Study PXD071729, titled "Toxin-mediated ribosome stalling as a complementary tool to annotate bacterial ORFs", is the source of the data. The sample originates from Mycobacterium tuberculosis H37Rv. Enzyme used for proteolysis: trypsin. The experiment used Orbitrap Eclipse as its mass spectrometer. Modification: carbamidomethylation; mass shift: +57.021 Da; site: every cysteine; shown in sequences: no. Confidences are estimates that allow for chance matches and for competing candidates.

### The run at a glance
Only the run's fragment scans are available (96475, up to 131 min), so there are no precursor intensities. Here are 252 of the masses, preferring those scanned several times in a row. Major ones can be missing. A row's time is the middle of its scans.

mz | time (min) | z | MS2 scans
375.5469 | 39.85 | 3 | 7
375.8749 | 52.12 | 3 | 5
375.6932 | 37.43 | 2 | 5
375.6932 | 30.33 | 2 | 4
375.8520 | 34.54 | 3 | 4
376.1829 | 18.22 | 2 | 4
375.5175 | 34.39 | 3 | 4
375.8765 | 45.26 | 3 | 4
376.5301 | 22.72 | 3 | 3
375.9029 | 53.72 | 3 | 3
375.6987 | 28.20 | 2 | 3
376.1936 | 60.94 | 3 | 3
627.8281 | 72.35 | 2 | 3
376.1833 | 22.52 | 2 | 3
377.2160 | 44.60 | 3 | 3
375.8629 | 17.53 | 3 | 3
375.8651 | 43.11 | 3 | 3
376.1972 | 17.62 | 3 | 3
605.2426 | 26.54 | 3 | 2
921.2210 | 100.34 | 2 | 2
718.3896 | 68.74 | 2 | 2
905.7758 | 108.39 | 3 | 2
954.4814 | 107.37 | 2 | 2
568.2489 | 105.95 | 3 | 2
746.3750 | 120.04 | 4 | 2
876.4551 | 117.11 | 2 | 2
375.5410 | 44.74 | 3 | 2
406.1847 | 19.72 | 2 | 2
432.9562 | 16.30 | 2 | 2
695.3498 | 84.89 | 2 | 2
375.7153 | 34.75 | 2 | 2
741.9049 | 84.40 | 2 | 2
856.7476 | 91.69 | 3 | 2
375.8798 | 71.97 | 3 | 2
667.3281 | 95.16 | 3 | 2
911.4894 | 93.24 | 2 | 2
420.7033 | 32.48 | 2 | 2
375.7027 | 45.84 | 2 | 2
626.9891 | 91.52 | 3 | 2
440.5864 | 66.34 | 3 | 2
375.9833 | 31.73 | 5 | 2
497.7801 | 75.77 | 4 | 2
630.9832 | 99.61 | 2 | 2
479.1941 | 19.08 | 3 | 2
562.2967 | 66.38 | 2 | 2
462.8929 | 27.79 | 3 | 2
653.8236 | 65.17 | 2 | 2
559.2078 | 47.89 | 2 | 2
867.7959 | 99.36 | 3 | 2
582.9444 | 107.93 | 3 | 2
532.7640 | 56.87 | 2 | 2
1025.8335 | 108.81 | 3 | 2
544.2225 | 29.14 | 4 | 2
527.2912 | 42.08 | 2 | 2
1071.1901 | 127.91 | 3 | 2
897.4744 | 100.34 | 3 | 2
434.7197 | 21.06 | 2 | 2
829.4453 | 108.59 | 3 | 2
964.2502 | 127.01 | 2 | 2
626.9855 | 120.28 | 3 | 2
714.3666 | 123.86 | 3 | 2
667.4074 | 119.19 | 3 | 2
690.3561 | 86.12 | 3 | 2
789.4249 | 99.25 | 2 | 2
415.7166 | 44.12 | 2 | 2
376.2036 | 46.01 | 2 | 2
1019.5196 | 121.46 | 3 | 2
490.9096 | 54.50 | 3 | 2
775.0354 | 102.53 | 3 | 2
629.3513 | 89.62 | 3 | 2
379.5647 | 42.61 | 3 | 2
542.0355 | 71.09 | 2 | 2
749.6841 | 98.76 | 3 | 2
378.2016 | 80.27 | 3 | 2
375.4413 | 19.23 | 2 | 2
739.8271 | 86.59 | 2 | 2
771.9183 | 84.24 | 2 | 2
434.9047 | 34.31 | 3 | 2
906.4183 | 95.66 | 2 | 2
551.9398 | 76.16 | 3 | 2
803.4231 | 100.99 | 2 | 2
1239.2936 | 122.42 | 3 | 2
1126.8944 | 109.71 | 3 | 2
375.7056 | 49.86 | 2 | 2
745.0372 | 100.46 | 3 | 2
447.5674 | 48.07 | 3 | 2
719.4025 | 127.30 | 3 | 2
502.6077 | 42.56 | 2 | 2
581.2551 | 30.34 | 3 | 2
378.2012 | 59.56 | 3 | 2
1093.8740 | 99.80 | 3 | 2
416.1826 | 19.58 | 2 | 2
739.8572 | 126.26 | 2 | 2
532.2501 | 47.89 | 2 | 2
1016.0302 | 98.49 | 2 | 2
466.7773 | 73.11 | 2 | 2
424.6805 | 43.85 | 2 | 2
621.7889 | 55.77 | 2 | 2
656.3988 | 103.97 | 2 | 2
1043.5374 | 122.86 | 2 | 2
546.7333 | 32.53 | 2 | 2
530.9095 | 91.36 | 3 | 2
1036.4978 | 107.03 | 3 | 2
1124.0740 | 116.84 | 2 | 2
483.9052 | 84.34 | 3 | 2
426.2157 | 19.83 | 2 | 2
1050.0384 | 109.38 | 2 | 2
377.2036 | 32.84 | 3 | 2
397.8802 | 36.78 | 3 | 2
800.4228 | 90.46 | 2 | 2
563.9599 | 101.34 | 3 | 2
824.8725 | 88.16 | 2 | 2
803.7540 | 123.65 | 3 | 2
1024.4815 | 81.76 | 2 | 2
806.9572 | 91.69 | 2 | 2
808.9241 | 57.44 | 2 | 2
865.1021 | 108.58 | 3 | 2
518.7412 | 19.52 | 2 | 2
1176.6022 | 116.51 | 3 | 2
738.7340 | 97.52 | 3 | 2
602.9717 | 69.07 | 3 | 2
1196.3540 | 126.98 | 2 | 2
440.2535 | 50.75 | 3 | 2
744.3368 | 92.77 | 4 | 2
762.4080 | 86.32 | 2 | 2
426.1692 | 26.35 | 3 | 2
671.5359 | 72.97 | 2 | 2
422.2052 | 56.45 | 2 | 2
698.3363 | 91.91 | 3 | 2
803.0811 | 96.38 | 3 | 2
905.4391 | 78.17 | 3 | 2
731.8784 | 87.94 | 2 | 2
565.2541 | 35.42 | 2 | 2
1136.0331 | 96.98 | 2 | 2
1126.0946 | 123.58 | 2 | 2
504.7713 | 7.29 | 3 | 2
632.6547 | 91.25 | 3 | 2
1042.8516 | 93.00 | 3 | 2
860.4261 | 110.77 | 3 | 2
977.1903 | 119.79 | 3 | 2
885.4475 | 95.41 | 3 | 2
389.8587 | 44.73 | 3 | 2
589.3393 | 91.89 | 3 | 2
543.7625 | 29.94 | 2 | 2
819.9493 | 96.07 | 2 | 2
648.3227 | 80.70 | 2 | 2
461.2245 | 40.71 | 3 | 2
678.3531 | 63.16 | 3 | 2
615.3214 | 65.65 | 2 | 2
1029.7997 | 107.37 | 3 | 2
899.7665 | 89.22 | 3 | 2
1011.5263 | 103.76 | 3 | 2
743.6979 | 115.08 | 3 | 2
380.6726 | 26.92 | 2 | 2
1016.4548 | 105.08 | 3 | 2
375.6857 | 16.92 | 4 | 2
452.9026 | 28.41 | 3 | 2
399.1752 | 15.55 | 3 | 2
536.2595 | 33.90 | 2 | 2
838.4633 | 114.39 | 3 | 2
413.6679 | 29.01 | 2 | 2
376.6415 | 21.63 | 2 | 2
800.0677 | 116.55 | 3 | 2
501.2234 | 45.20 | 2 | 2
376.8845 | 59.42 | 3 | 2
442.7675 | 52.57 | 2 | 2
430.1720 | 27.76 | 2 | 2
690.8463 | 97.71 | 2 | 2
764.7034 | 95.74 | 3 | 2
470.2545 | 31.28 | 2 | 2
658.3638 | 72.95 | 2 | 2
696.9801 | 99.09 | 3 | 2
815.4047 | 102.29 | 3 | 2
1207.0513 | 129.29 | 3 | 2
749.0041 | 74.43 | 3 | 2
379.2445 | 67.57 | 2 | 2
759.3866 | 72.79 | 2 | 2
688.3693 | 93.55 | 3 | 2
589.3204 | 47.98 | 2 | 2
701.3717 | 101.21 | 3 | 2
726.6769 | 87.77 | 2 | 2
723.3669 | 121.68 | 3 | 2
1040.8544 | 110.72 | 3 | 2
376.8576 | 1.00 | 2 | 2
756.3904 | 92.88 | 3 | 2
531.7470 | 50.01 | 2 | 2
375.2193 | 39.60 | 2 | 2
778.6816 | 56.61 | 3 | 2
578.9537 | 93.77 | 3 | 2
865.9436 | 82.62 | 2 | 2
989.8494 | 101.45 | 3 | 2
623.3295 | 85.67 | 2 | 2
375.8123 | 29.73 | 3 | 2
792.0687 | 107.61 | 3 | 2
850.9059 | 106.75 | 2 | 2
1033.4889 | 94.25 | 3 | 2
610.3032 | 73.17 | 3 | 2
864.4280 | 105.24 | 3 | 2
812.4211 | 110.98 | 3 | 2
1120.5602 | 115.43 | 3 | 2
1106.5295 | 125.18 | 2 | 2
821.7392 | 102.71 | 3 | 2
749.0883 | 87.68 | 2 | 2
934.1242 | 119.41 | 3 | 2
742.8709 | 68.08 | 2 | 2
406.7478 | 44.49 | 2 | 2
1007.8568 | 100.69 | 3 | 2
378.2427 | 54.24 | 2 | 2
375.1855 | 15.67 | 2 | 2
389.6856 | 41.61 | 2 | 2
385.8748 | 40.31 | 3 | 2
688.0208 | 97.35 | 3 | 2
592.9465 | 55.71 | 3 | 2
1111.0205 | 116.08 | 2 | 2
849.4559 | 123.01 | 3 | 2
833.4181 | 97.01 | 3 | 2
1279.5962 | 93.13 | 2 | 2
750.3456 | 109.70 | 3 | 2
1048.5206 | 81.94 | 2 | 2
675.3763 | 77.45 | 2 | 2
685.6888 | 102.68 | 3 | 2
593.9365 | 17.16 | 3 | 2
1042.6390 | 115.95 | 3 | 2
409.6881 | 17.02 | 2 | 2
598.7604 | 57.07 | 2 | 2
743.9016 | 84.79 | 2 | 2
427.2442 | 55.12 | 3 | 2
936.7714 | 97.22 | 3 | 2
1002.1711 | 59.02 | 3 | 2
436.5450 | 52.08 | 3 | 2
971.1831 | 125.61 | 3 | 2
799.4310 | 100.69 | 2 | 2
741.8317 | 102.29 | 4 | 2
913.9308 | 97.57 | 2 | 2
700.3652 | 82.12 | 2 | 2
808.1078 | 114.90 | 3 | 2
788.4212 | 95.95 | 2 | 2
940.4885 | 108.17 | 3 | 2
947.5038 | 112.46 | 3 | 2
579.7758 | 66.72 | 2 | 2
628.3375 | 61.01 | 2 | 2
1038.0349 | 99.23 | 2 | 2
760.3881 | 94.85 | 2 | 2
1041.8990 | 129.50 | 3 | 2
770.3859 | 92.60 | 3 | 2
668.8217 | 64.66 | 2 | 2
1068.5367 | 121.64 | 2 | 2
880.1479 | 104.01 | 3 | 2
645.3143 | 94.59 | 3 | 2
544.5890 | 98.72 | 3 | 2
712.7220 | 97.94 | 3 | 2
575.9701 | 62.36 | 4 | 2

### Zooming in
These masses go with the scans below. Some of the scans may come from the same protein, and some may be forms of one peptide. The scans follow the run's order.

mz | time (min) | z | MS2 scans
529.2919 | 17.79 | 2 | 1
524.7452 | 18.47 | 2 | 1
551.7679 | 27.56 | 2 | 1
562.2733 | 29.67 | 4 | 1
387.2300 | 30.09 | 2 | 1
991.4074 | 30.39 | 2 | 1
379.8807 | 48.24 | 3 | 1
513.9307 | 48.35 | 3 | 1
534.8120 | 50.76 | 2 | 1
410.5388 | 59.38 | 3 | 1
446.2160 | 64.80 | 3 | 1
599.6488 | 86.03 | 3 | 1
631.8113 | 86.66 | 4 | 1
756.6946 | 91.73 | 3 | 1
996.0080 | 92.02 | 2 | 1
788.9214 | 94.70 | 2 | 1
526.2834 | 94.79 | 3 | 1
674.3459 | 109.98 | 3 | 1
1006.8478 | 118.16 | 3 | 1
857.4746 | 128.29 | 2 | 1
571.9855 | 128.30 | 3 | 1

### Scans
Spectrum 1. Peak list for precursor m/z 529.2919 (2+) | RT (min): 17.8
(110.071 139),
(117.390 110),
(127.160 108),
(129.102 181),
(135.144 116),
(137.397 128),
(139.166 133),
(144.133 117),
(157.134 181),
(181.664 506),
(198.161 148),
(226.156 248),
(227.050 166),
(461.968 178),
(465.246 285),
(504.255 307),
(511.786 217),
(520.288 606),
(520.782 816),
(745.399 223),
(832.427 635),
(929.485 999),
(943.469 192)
Ions assigned: 504.255 -> y5, 745.399 -> y7, 832.427 -> y8, 929.485 -> y9, 465.246 -> y9++, 226.156 -> b2, 198.161 -> a2, 520.288 -> precursor-H2O++, 520.782 -> precursor-NH3++
Candidate peptides:
1. KPSQLSGGQR (0.90)
From: Trehalose import ATP-binding protein SugC (sugC, P9WQI3)

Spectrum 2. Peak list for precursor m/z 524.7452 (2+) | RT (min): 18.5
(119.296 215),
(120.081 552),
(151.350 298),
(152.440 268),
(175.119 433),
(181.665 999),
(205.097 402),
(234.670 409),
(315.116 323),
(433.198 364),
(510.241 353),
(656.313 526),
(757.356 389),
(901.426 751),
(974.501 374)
Ions assigned: 175.119 -> y1, 656.313 -> y5, 757.356 -> y6, 901.426 -> y8, 205.097 -> b2, 120.081 -> F immonium
Candidate peptides:
1. FGSTTENHR (0.99)
From: Uncharacterized protein Rv2001 (Rv2001, P9WLN5)

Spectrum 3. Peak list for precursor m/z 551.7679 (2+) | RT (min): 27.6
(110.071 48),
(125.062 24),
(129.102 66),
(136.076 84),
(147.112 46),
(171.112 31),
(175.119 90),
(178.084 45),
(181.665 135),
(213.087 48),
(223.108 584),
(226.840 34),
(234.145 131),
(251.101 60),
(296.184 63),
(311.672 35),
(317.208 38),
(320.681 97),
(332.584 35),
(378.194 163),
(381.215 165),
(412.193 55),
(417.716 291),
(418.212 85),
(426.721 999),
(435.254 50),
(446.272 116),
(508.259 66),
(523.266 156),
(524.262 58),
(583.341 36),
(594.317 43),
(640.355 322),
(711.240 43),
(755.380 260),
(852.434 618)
Ions assigned: 175.119 -> y1, 446.272 -> y4, 640.355 -> y6, 320.681 -> y6++, 755.380 -> y7, 378.194 -> y7++, 852.434 -> y8, 426.721 -> y8++, 251.101 -> b2, 311.672 -> y6-H2O++, 417.716 -> y8-H2O++, 418.212 -> y8-NH3++, 223.108 -> a2, 171.112 -> int AV, 213.087 -> int PD, 110.071 -> H immonium, 136.076 -> Y immonium
Candidate peptides:
1. SYPDGHTAVR (0.99)
From: Trehalose import ATP-binding protein SugC (sugC, P9WQI3)

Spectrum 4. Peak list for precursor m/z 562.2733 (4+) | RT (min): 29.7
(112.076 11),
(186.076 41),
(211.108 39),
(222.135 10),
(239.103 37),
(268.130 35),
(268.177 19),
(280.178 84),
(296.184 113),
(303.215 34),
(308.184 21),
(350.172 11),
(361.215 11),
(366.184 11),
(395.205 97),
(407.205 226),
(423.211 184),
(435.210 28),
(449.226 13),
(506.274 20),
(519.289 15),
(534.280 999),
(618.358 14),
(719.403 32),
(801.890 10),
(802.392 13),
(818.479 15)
Ions assigned: 303.215 -> y2, 519.289 -> y4, 618.358 -> y5, 719.403 -> y6, 818.479 -> y7, 801.890 -> y15++, 802.392 -> y15++ isotope
Candidate peptides:
1. TDGNQKPDGNSGEQVTVTDKR (0.90)
From: Protein GrpE (grpE, P9WMT5)

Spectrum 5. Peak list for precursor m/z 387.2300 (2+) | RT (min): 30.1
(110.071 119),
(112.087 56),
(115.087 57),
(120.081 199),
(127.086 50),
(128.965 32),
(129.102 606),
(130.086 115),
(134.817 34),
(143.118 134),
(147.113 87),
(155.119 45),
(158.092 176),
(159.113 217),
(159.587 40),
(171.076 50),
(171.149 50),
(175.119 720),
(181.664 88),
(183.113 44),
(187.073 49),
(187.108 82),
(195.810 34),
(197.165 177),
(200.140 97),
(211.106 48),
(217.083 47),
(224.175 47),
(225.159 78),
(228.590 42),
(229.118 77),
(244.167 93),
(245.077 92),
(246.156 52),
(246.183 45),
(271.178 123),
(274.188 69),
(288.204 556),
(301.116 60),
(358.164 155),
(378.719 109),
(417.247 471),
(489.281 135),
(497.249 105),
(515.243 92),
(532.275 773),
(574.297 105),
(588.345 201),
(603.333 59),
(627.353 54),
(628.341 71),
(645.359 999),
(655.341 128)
Ions assigned: none
Candidate peptides: not identified

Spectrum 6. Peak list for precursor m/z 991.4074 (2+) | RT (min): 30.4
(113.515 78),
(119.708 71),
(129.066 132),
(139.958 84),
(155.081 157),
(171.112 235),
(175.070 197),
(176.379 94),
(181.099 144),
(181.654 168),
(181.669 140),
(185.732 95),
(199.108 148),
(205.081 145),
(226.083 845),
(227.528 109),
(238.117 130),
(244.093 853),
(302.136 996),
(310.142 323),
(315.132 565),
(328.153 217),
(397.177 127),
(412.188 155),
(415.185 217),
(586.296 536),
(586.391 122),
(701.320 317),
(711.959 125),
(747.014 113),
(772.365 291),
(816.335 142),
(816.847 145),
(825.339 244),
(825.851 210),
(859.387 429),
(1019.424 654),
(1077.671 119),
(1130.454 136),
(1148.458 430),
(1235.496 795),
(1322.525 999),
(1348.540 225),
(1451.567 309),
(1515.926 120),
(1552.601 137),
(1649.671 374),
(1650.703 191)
Ions assigned: 205.081 -> y2, 302.136 -> y3, 586.296 -> y5, 701.320 -> y6, 772.365 -> y7, 859.387 -> y8, 1019.424 -> y9, 1148.458 -> y10, 1235.496 -> y11, 1322.525 -> y12, 1451.567 -> y13, 1649.671 -> y15, 825.339 -> y15++, 175.070 -> b2, 1552.601 -> b15, 1130.454 -> y10-H2O, 244.093 -> b3-H2O, 315.132 -> b4-H2O, 412.188 -> b5-H2O, 816.335 -> b9-H2O, 155.081 -> int PG, 171.112 -> int PT-CO, 181.099 -> int PT-H2O, 199.108 -> int PT
Candidate peptides:
1. SSSAPTESSECSADRQPGE (0.99)
From: Conserved protein (Rv1978, O53979)

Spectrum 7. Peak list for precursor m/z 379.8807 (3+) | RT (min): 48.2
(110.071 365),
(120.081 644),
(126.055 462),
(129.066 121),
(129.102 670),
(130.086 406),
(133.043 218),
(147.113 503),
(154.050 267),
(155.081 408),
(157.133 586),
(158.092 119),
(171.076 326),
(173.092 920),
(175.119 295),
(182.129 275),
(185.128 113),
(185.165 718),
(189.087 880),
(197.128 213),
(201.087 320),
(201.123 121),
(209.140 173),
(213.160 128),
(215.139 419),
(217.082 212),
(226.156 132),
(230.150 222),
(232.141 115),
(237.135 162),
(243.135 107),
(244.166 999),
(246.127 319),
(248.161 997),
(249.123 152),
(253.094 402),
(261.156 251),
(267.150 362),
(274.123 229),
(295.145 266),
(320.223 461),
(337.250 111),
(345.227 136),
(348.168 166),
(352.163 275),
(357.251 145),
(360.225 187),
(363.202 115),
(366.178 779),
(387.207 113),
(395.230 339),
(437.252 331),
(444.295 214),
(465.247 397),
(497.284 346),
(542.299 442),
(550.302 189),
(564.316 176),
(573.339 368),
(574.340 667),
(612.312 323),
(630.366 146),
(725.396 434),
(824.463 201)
Ions assigned: 147.113 -> y1, 261.156 -> y2, 360.225 -> y3, 497.284 -> y4, 612.312 -> y5, 725.396 -> y6, 363.202 -> y6++, 824.463 -> y7, 201.087 -> b2, 129.102 -> y1-H2O, 130.086 -> y1-NH3, 395.230 -> b4-H2O, 173.092 -> a2, 352.163 -> int DHV, 366.178 -> int LDH, 465.247 -> int VLDH, 110.071 -> H immonium
Candidate peptides:
1. AEIVLDHVNK (0.99)
From: Trehalose import ATP-binding protein SugC (sugC, P9WQI3)

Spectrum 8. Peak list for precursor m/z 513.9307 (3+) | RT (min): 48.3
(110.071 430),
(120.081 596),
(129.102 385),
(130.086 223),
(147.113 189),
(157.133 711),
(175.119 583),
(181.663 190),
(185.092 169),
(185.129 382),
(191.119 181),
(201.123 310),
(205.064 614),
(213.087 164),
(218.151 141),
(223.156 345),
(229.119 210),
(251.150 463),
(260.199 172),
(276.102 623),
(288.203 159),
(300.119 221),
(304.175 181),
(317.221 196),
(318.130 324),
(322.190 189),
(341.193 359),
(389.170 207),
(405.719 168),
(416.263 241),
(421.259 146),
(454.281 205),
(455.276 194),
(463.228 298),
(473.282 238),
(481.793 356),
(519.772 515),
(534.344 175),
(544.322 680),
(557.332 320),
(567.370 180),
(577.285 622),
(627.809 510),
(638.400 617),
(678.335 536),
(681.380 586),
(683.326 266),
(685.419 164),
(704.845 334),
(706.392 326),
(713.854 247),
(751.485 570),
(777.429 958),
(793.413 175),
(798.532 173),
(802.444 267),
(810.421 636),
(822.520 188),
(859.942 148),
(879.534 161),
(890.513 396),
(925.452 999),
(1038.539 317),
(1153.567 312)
Ions assigned: 175.119 -> y1, 288.203 -> y2, 416.263 -> y3, 544.322 -> y4, 681.380 -> y5, 341.193 -> y5++, 810.421 -> y6, 405.719 -> y6++, 925.452 -> y7, 463.228 -> y7++, 1038.539 -> y8, 519.772 -> y8++, 1153.567 -> y9, 577.285 -> y9++, 627.809 -> y10++, 678.335 -> y11++, 713.854 -> y12++, 185.129 -> b2, 704.845 -> y12-H2O++, 157.133 -> a2, 201.123 -> int DI-CO, 229.119 -> int DI, 300.119 -> int TTD-H2O, 318.130 -> int TTD, 389.170 -> int ATTD, 110.071 -> H immonium
Candidate peptides:
1. LATTDIDEHQQLR (0.99)
From: Uncharacterized protein Rv2001 (Rv2001, P9WLN5)
Likely co-fragmented peptide: HLAPSALYR, charge 2, m/z 514.29; its peaks: 251.150 -> b2, 322.190 -> b3, 706.392 -> y6, 777.429 -> y7, 890.513 -> y8

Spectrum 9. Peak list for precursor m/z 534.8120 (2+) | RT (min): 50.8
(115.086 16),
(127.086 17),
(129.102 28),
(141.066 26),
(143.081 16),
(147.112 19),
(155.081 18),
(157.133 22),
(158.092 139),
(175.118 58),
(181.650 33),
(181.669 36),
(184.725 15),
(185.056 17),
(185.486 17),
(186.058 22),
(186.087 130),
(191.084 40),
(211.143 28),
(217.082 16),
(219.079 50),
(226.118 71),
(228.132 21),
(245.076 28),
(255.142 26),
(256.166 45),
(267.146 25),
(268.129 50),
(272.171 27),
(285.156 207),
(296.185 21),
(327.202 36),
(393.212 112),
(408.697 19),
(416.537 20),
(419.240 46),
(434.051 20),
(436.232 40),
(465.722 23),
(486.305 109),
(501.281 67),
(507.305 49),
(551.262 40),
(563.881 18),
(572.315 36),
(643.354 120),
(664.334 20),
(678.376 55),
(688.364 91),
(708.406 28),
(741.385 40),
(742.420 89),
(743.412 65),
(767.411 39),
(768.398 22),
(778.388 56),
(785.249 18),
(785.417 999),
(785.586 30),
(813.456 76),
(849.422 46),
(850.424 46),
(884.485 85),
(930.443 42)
Ions assigned: 175.118 -> y1, 272.171 -> y2, 501.281 -> y5, 572.315 -> y6, 643.354 -> y7, 742.420 -> y8, 813.456 -> y9, 143.081 -> b2, 256.166 -> b3, 327.202 -> b4, 158.092 -> y1-NH3, 255.142 -> y2-NH3, 115.086 -> a2
Candidate peptides:
1. AALAVAATAGPR (0.99)
From: tRNA-specific adenosine deaminase (tadA, O69719)
Likely co-fragmented peptide: NAVPSDLTPR, charge 2, m/z 535.29; its peaks: 186.087 -> b2, 285.156 -> b3, 486.305 -> y4, 688.364 -> y6, 785.417 -> y7, 884.485 -> y8

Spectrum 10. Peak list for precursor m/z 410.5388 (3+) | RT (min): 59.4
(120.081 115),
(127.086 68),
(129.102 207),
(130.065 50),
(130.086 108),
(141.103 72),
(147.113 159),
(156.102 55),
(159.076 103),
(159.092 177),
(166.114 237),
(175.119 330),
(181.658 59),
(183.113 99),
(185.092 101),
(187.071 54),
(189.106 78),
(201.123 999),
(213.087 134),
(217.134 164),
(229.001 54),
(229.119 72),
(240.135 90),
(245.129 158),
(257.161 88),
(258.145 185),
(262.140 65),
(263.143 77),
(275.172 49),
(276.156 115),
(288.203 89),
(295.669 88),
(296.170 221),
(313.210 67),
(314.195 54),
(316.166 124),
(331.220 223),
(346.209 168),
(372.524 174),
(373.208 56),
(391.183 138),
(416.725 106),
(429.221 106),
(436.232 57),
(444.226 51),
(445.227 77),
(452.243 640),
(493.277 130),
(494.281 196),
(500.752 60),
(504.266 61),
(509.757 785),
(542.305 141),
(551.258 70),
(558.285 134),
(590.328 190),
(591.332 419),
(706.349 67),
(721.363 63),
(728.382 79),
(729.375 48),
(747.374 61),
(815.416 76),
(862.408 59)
Ions assigned: 175.119 -> y1, 331.220 -> y2, 166.114 -> y2++, 373.208 -> y5++, 416.725 -> y6++, 452.243 -> y7++, 509.757 -> y8++, 558.285 -> y9++, 372.524 -> y9+++, 313.210 -> y2-H2O, 314.195 -> y2-NH3, 429.221 -> y3-NH3, 542.305 -> y4-NH3, 728.382 -> y5-NH3, 815.416 -> y6-NH3, 500.752 -> y8-H2O++, 159.092 -> W immonium
Candidate peptides:
1. GGPDASWLDRR (0.99)
From: Conserved protein (Rv1978, O53979)

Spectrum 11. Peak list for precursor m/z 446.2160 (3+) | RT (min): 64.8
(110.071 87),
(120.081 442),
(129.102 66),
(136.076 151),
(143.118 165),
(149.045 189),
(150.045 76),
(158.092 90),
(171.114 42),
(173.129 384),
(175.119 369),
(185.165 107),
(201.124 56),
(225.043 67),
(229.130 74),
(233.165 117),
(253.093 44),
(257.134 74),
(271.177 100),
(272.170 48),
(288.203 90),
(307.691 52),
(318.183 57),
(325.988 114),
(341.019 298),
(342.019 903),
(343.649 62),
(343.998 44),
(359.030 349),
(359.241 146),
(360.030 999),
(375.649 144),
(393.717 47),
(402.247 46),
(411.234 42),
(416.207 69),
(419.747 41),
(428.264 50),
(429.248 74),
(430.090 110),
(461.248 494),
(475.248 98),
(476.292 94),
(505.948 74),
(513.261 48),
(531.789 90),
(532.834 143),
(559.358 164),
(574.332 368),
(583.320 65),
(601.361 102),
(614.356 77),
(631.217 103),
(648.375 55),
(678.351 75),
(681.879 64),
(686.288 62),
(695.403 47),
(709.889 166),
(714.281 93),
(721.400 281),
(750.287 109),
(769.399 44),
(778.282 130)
Ions assigned: 175.119 -> y1, 288.203 -> y2, 359.241 -> y3, 559.358 -> y5, 631.217 -> b6, 778.282 -> b7, 158.092 -> y1-NH3, 271.177 -> y2-NH3, 428.264 -> y4-H2O, 429.248 -> y4-NH3, 714.281 -> b7-CH4SO, 750.287 -> a7, 110.071 -> H immonium, 120.081 -> F immonium
Candidate peptides:
1. SSM[Oxidation]HDGFISALR (0.90)
From: Conserved protein (Rv1978, O53979)
Likely co-fragmented peptide: GLFLGQTR, charge 2, m/z 446.26; its peaks: 171.114 -> b2, 318.183 -> b3, 461.248 -> y4, 574.332 -> y5, 721.400 -> y6

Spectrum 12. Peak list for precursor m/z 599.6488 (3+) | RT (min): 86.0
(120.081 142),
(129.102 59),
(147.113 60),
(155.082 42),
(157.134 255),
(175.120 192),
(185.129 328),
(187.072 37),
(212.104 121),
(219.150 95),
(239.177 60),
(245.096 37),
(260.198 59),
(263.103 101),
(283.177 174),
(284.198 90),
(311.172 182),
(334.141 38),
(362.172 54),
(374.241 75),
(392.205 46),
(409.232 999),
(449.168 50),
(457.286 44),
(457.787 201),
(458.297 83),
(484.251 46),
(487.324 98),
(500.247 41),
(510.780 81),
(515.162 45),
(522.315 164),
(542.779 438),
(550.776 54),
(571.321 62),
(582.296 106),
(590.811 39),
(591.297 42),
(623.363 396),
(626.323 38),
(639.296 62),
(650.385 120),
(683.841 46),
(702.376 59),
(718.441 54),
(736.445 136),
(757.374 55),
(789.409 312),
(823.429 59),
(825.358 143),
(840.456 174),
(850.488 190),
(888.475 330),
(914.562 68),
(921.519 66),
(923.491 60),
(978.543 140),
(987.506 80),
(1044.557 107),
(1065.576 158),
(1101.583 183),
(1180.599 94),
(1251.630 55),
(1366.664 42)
Ions assigned: 175.120 -> y1, 409.232 -> y3, 522.315 -> y4, 623.363 -> y5, 736.445 -> y6, 850.488 -> y7, 921.519 -> y8, 978.543 -> y9, 1065.576 -> y10, 1180.599 -> y11, 590.811 -> y11++, 1251.630 -> y12, 626.323 -> y12++, 1366.664 -> y13, 683.841 -> y13++, 757.374 -> y14++, 185.129 -> b2, 284.198 -> b3, 392.205 -> y3-NH3, 718.441 -> y6-H2O, 582.296 -> y11-NH3++, 157.134 -> a2, 187.072 -> int DA, 263.103 -> int FD, 334.141 -> int FDA, 362.172 -> int VFD, 449.168 -> int FDAD, 120.081 -> F immonium
Candidate peptides:
1. LAVFDADSGANLTIPHR (0.99)
From: Trehalose import ATP-binding protein SugC (sugC, P9WQI3)

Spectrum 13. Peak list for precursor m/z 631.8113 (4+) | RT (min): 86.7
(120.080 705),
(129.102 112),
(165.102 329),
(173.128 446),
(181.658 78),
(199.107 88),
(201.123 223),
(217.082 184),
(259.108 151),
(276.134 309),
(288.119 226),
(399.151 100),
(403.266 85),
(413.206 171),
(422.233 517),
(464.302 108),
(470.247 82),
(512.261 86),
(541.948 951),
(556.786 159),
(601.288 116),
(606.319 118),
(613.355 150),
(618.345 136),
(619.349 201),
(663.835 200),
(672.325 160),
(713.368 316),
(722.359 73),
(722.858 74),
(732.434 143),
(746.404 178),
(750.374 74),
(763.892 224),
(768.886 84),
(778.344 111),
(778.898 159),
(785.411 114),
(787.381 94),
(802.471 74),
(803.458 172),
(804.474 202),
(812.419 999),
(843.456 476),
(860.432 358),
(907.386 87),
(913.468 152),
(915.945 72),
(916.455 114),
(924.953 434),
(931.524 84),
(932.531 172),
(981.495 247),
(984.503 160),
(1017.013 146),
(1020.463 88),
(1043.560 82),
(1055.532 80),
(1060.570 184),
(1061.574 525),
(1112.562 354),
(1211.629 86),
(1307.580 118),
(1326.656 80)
Ions assigned: 403.266 -> y3, 746.404 -> y6, 843.456 -> y7, 422.233 -> y7++, 722.359 -> y12++, 778.898 -> y13++, 860.432 -> y14++, 924.953 -> y15++, 981.495 -> y16++, 1017.013 -> y17++, 750.374 -> y19+++, 276.134 -> b2, 129.102 -> y1-H2O, 915.945 -> y15-H2O++, 259.108 -> b2-NH3, 288.119 -> int TDA, 120.080 -> F immonium, 722.858 -> y12++ isotope, 916.455 -> y15-H2O++ isotope
Candidate peptides:
1. FQTDALEYLDRDDVPDEVKQK (0.99)
From: Conserved protein (Rv1978, O53979)
Likely co-fragmented peptide: TGIPTVDVGAAQLAMHSAR, charge 3, m/z 632.33; its peaks: 470.247 -> y4, 601.288 -> y5, 672.325 -> y6, 785.411 -> y7, 913.468 -> y8, 984.503 -> y9, 1112.562 -> y11, 1211.629 -> y12, 1326.656 -> y13

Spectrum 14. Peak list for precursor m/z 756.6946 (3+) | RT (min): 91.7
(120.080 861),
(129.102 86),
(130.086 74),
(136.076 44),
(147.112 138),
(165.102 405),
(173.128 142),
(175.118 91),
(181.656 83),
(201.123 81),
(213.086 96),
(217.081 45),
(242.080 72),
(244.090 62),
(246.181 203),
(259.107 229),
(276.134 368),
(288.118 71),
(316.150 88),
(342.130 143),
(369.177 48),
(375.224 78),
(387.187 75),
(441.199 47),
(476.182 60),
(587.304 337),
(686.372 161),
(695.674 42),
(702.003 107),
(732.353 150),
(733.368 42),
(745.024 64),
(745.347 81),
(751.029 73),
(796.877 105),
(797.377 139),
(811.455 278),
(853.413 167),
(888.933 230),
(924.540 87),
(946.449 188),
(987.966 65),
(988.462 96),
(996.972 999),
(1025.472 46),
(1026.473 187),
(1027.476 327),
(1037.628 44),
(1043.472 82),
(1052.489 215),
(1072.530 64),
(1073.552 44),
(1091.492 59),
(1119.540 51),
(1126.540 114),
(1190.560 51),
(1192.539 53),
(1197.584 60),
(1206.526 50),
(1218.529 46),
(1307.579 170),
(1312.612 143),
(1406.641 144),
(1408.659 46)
Relative to scan 13, this peptide measures about 256.15 Da lighter. Shared peaks include that scan's b2. Moved by the same mass, divided by the ion's charge: that scan's y3 to 147.112 (y1 here), y7 to 587.304 (y5 here), y14++ to 732.353 (y12++ here), y15++ to 796.877 (y13++ here), y16++ to 853.413 (y14++ here).
Ions assigned: 147.112 -> y1, 246.181 -> y2, 375.224 -> y3, 587.304 -> y5, 686.372 -> y6, 1072.530 -> y9, 732.353 -> y12++, 796.877 -> y13++, 853.413 -> y14++, 888.933 -> y15++, 946.449 -> y16++, 996.972 -> y17++, 276.134 -> b2, 129.102 -> y1-H2O, 130.086 -> y1-NH3, 987.966 -> y17-H2O++, 988.462 -> y17-NH3++, 259.107 -> b2-NH3, 1052.489 -> b18-H2O++, 213.086 -> int PD, 217.081 -> int TD, 288.118 -> int TDA, 342.130 -> int PDE, 441.199 -> int VPDE, 120.080 -> F immonium, 136.076 -> Y immonium, 797.377 -> y13++ isotope
Candidate peptides:
1. FQTDALEYLDRDDVPDEVK (0.99)
From: Conserved protein (Rv1978, O53979)

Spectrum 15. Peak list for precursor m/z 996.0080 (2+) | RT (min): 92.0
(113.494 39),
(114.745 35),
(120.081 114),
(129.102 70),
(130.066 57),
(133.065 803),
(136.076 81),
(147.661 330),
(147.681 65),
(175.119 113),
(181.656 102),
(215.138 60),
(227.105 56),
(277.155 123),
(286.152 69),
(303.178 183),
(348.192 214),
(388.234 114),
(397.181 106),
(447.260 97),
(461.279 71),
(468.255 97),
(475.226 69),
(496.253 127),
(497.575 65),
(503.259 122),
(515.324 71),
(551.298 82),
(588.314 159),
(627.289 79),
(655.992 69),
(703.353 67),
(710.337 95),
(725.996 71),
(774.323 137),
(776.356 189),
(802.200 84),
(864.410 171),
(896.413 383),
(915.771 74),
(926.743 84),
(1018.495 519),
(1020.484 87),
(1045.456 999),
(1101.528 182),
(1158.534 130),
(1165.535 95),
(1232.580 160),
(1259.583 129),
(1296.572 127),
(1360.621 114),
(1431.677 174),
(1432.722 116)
Ions assigned: 175.119 -> y1, 388.234 -> y4, 503.259 -> y5, 776.356 -> y8, 1045.456 -> y11, 1158.534 -> y12, 1259.583 -> y13, 1360.621 -> y14, 1431.677 -> y15, 277.155 -> b2, 348.192 -> b3, 461.279 -> b4, 136.076 -> Y immonium
Candidate peptides:
1. YLALVATTLPGDSADDAAAR (0.99)
From: Conserved protein (Rv0365c, O06315)

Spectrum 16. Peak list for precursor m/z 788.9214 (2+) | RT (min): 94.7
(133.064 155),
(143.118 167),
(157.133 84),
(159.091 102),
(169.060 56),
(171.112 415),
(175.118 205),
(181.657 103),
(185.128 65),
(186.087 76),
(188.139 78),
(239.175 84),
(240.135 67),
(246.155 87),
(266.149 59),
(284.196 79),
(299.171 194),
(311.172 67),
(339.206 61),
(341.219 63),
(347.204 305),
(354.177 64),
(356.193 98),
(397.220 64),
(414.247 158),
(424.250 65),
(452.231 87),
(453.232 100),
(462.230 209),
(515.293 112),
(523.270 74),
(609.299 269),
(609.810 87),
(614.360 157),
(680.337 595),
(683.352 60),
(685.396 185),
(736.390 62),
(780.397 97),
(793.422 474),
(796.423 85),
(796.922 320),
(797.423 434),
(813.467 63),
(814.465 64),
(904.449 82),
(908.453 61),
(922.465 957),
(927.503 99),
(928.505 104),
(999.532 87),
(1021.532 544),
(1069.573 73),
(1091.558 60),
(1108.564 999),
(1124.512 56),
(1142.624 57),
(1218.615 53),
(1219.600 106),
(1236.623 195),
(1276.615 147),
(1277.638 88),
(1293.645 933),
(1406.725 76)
Ions assigned: 175.118 -> y1, 246.155 -> y2, 347.204 -> y3, 462.230 -> y4, 609.299 -> y5, 680.337 -> y6, 793.422 -> y7, 922.465 -> y8, 1021.532 -> y9, 1108.564 -> y10, 1236.623 -> y11, 1293.645 -> y12, 1406.725 -> y13, 171.112 -> b2, 284.196 -> b3, 341.219 -> b4, 904.449 -> y8-H2O, 1218.615 -> y11-H2O, 1219.600 -> y11-NH3, 609.810 -> y11-H2O++, 1276.615 -> y12-NH3, 143.118 -> a2, 157.133 -> int AI-CO, 185.128 -> int AI, 186.087 -> int GQ, 299.171 -> int IGQ
Candidate peptides:
1. VAIGQSVELAFDTAR (0.99)
From: Trehalose import ATP-binding protein SugC (sugC, P9WQI3)

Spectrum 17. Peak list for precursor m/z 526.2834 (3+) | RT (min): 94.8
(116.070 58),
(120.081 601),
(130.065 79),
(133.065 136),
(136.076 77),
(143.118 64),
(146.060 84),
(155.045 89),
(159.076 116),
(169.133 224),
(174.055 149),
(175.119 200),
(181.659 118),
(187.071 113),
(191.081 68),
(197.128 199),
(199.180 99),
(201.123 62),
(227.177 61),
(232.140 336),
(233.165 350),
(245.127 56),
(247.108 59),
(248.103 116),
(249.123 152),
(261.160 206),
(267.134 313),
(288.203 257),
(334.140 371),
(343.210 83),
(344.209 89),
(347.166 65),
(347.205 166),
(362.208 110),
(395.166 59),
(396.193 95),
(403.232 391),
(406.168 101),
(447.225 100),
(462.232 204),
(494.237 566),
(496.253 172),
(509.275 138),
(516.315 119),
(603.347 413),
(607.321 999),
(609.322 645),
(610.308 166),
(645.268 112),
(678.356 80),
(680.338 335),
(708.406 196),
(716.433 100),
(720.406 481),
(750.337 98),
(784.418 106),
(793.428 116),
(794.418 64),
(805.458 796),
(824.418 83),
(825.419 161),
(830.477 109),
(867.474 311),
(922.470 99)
The same neutral mass as scan 16, at another charge and at about the same time. The peaks in common include scan 16's y1, y3, y4, y6, y7 and y8.
Ions assigned: 175.119 -> y1, 347.205 -> y3, 462.232 -> y4, 680.338 -> y6, 793.428 -> y7, 922.470 -> y8, 784.418 -> b8, 610.308 -> y11-NH3++, 143.118 -> a2, 120.081 -> F immonium
Candidate peptides:
1. VAIGQSVELAFDTAR (0.90)
From: Trehalose import ATP-binding protein SugC (sugC, P9WQI3)

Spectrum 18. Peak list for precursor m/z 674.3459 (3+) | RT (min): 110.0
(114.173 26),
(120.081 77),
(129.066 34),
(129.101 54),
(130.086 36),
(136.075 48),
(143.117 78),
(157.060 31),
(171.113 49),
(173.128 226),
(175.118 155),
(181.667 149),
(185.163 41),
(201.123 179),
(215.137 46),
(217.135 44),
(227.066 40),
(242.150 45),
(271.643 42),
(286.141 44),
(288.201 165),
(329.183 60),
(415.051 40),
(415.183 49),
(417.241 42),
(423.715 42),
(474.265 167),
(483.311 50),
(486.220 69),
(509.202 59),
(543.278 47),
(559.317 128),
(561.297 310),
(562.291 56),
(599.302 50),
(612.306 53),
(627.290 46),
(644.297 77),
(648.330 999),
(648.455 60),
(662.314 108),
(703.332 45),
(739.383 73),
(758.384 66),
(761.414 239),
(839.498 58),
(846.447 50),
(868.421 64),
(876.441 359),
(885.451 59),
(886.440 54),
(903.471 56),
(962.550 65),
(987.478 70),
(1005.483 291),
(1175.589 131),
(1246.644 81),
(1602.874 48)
Ions assigned: 175.118 -> y1, 288.201 -> y2, 474.265 -> y4, 561.297 -> y5, 648.330 -> y6, 761.414 -> y7, 876.441 -> y8, 1005.483 -> y9, 1175.589 -> y11, 662.314 -> b6, 846.447 -> b8, 987.478 -> y9-H2O, 286.141 -> b3-H2O, 885.451 -> b9-H2O, 886.440 -> b9-NH3, 129.066 -> int AG, 143.117 -> int GL-CO, 171.113 -> int GL, 173.128 -> int IS-CO, 201.123 -> int IS, 215.137 -> int TL, 242.150 -> int IAG, 329.183 -> int TLN, 415.183 -> int GLED
Candidate peptides:
1. TTTLNMIAGLEDISSGELR (0.99)
From: Trehalose import ATP-binding protein SugC (sugC, P9WQI3)

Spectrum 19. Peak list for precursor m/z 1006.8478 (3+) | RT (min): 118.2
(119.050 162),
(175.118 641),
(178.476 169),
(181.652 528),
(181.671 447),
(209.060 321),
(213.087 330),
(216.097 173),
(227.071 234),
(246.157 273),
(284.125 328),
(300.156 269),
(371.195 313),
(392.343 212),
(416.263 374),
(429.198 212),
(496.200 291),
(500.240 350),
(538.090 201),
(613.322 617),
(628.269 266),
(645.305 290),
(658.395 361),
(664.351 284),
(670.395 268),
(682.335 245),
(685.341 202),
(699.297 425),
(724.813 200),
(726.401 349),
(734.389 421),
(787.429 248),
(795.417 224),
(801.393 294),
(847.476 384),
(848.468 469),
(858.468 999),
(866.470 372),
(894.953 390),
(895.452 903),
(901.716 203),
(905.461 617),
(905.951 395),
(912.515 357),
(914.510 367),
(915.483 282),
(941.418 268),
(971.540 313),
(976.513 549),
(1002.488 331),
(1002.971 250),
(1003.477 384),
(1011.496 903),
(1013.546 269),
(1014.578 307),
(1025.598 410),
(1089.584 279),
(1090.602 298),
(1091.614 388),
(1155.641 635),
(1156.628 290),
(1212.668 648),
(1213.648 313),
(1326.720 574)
Ions assigned: 175.118 -> y1, 246.157 -> y2, 416.263 -> y4, 658.395 -> y6, 787.429 -> y7, 858.468 -> y8, 971.540 -> y9, 1155.641 -> y11, 1212.668 -> y12, 1326.720 -> y13, 905.461 -> y18++, 1011.496 -> y20++, 429.198 -> b4, 500.240 -> b5, 613.322 -> b6, 726.401 -> b7, 1002.488 -> y20-H2O++, 1002.971 -> y20-NH3++, 866.470 -> b9-H2O, 284.125 -> int DPA, 300.156 -> int IDA, 371.195 -> int EGIA, 1003.477 -> y20-NH3++ isotope
Candidate peptides:
1. AEIDALLASLPDPADAENGPSLAELEGIAR (0.99)
From: Uncharacterized protein (Rv1693, O33195)

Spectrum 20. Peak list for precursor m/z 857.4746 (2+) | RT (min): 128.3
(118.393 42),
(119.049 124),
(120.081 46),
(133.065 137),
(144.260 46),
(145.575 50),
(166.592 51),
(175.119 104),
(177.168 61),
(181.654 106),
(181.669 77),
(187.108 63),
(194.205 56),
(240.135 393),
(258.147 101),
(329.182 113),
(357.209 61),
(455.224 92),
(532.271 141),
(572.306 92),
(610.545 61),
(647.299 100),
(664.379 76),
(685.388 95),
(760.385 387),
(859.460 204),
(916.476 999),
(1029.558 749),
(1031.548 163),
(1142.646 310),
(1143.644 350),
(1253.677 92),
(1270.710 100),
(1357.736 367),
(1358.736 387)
Ions assigned: 175.119 -> y1, 532.271 -> y4, 647.299 -> y5, 760.385 -> y6, 859.460 -> y7, 916.476 -> y8, 1029.558 -> y9, 1142.646 -> y10, 1270.710 -> y11, 1357.736 -> y12, 258.147 -> b3, 572.306 -> b6, 685.388 -> b7, 1253.677 -> y11-NH3, 240.135 -> b3-H2O, 187.108 -> int SV, 329.182 -> int SQL, 1143.644 -> y10 isotope, 1358.736 -> y12 isotope
Candidate peptides:
1. ASVVSQLLGVLDDLER (0.99)
From: Protein GrpE (grpE, P9WMT5)

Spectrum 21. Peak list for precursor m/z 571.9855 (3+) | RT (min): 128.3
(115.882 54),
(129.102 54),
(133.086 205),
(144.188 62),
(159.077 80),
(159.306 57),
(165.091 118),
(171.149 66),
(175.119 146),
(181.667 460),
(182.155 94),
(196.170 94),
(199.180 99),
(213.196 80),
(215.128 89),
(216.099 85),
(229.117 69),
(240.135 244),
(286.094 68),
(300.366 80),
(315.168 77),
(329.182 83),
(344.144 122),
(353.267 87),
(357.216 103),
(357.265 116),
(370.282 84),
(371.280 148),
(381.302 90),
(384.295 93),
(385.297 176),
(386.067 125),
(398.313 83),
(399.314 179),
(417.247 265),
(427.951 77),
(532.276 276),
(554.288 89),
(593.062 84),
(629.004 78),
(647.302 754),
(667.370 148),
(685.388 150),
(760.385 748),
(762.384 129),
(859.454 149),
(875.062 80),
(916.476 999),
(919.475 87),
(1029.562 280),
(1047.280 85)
Same neutral mass as scan 20, at another charge and at about the same time. Recurring here: that scan's b7, y1, y4, y5, y6, y7, y8 and y9.
Ions assigned: 175.119 -> y1, 417.247 -> y3, 532.276 -> y4, 647.302 -> y5, 760.385 -> y6, 859.454 -> y7, 916.476 -> y8, 1029.562 -> y9, 159.077 -> b2, 357.216 -> b4, 685.388 -> b7, 240.135 -> b3-H2O, 216.099 -> int SQ, 229.117 -> int LD, 315.168 -> int VSQ, 329.182 -> int SQL, 344.144 -> int LDD
Candidate peptides:
1. ASVVSQLLGVLDDLER (0.99)
From: Protein GrpE (grpE, P9WMT5)

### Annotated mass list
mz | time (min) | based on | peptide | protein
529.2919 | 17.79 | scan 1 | KPSQLSGGQR | sugC
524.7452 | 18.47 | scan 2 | FGSTTENHR | Rv2001
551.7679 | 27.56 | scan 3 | SYPDGHTAVR | sugC
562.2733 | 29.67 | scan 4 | TDGNQKPDGNSGEQVTVTDKR | grpE
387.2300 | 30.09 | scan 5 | not assigned | -
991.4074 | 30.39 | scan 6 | SSSAPTESSECSADRQPGE | Conserved protein (O53979)
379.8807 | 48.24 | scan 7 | AEIVLDHVNK | sugC
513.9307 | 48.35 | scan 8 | LATTDIDEHQQLR | Rv2001
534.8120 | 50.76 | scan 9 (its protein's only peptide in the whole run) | AALAVAATAGPR | tadA (rests on one peptide)
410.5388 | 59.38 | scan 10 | GGPDASWLDRR | Conserved protein (O53979)
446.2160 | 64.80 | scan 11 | SSM[Oxidation]HDGFISALR | Conserved protein (O53979)
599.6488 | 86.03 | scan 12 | LAVFDADSGANLTIPHR | sugC
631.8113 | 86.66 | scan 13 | FQTDALEYLDRDDVPDEVKQK | Conserved protein (O53979)
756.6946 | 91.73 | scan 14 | FQTDALEYLDRDDVPDEVK | Conserved protein (O53979)
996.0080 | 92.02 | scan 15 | YLALVATTLPGDSADDAAAR | Conserved protein (O06315)
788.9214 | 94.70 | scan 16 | VAIGQSVELAFDTAR | sugC
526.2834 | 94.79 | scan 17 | VAIGQSVELAFDTAR | sugC
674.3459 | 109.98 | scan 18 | TTTLNMIAGLEDISSGELR | sugC
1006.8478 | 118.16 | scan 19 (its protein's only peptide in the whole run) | AEIDALLASLPDPADAENGPSLAELEGIAR | Uncharacterized protein (O33195) (rests on one peptide)
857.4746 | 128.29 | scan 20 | ASVVSQLLGVLDDLER | grpE
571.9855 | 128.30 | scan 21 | ASVVSQLLGVLDDLER | grpE

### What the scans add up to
- Scans 1, 3, 7, 12, 16, 17 and 18: 6 peptides of Trehalose import ATP-binding protein SugC (sugC, P9WQI3). These scans cover residues 2-21, 44-62, 131-140 and 361-392 of its 393 residues.
- Scans 2 and 8: 2 peptides of Uncharacterized protein Rv2001 (Rv2001, P9WLN5). These scans cover residues 27-39 and 141-149 of its 250 residues.
- Scans 4, 20 and 21: 2 peptides of Protein GrpE (grpE, P9WMT5). These scans cover residues 2-22 and 89-104 of its 235 residues.
- Scans 6, 10, 11, 13 and 14: 5 peptides of Conserved protein (Rv1978, O53979). These scans cover residues 17-48, 212-223 and 264-282 of its 282 residues.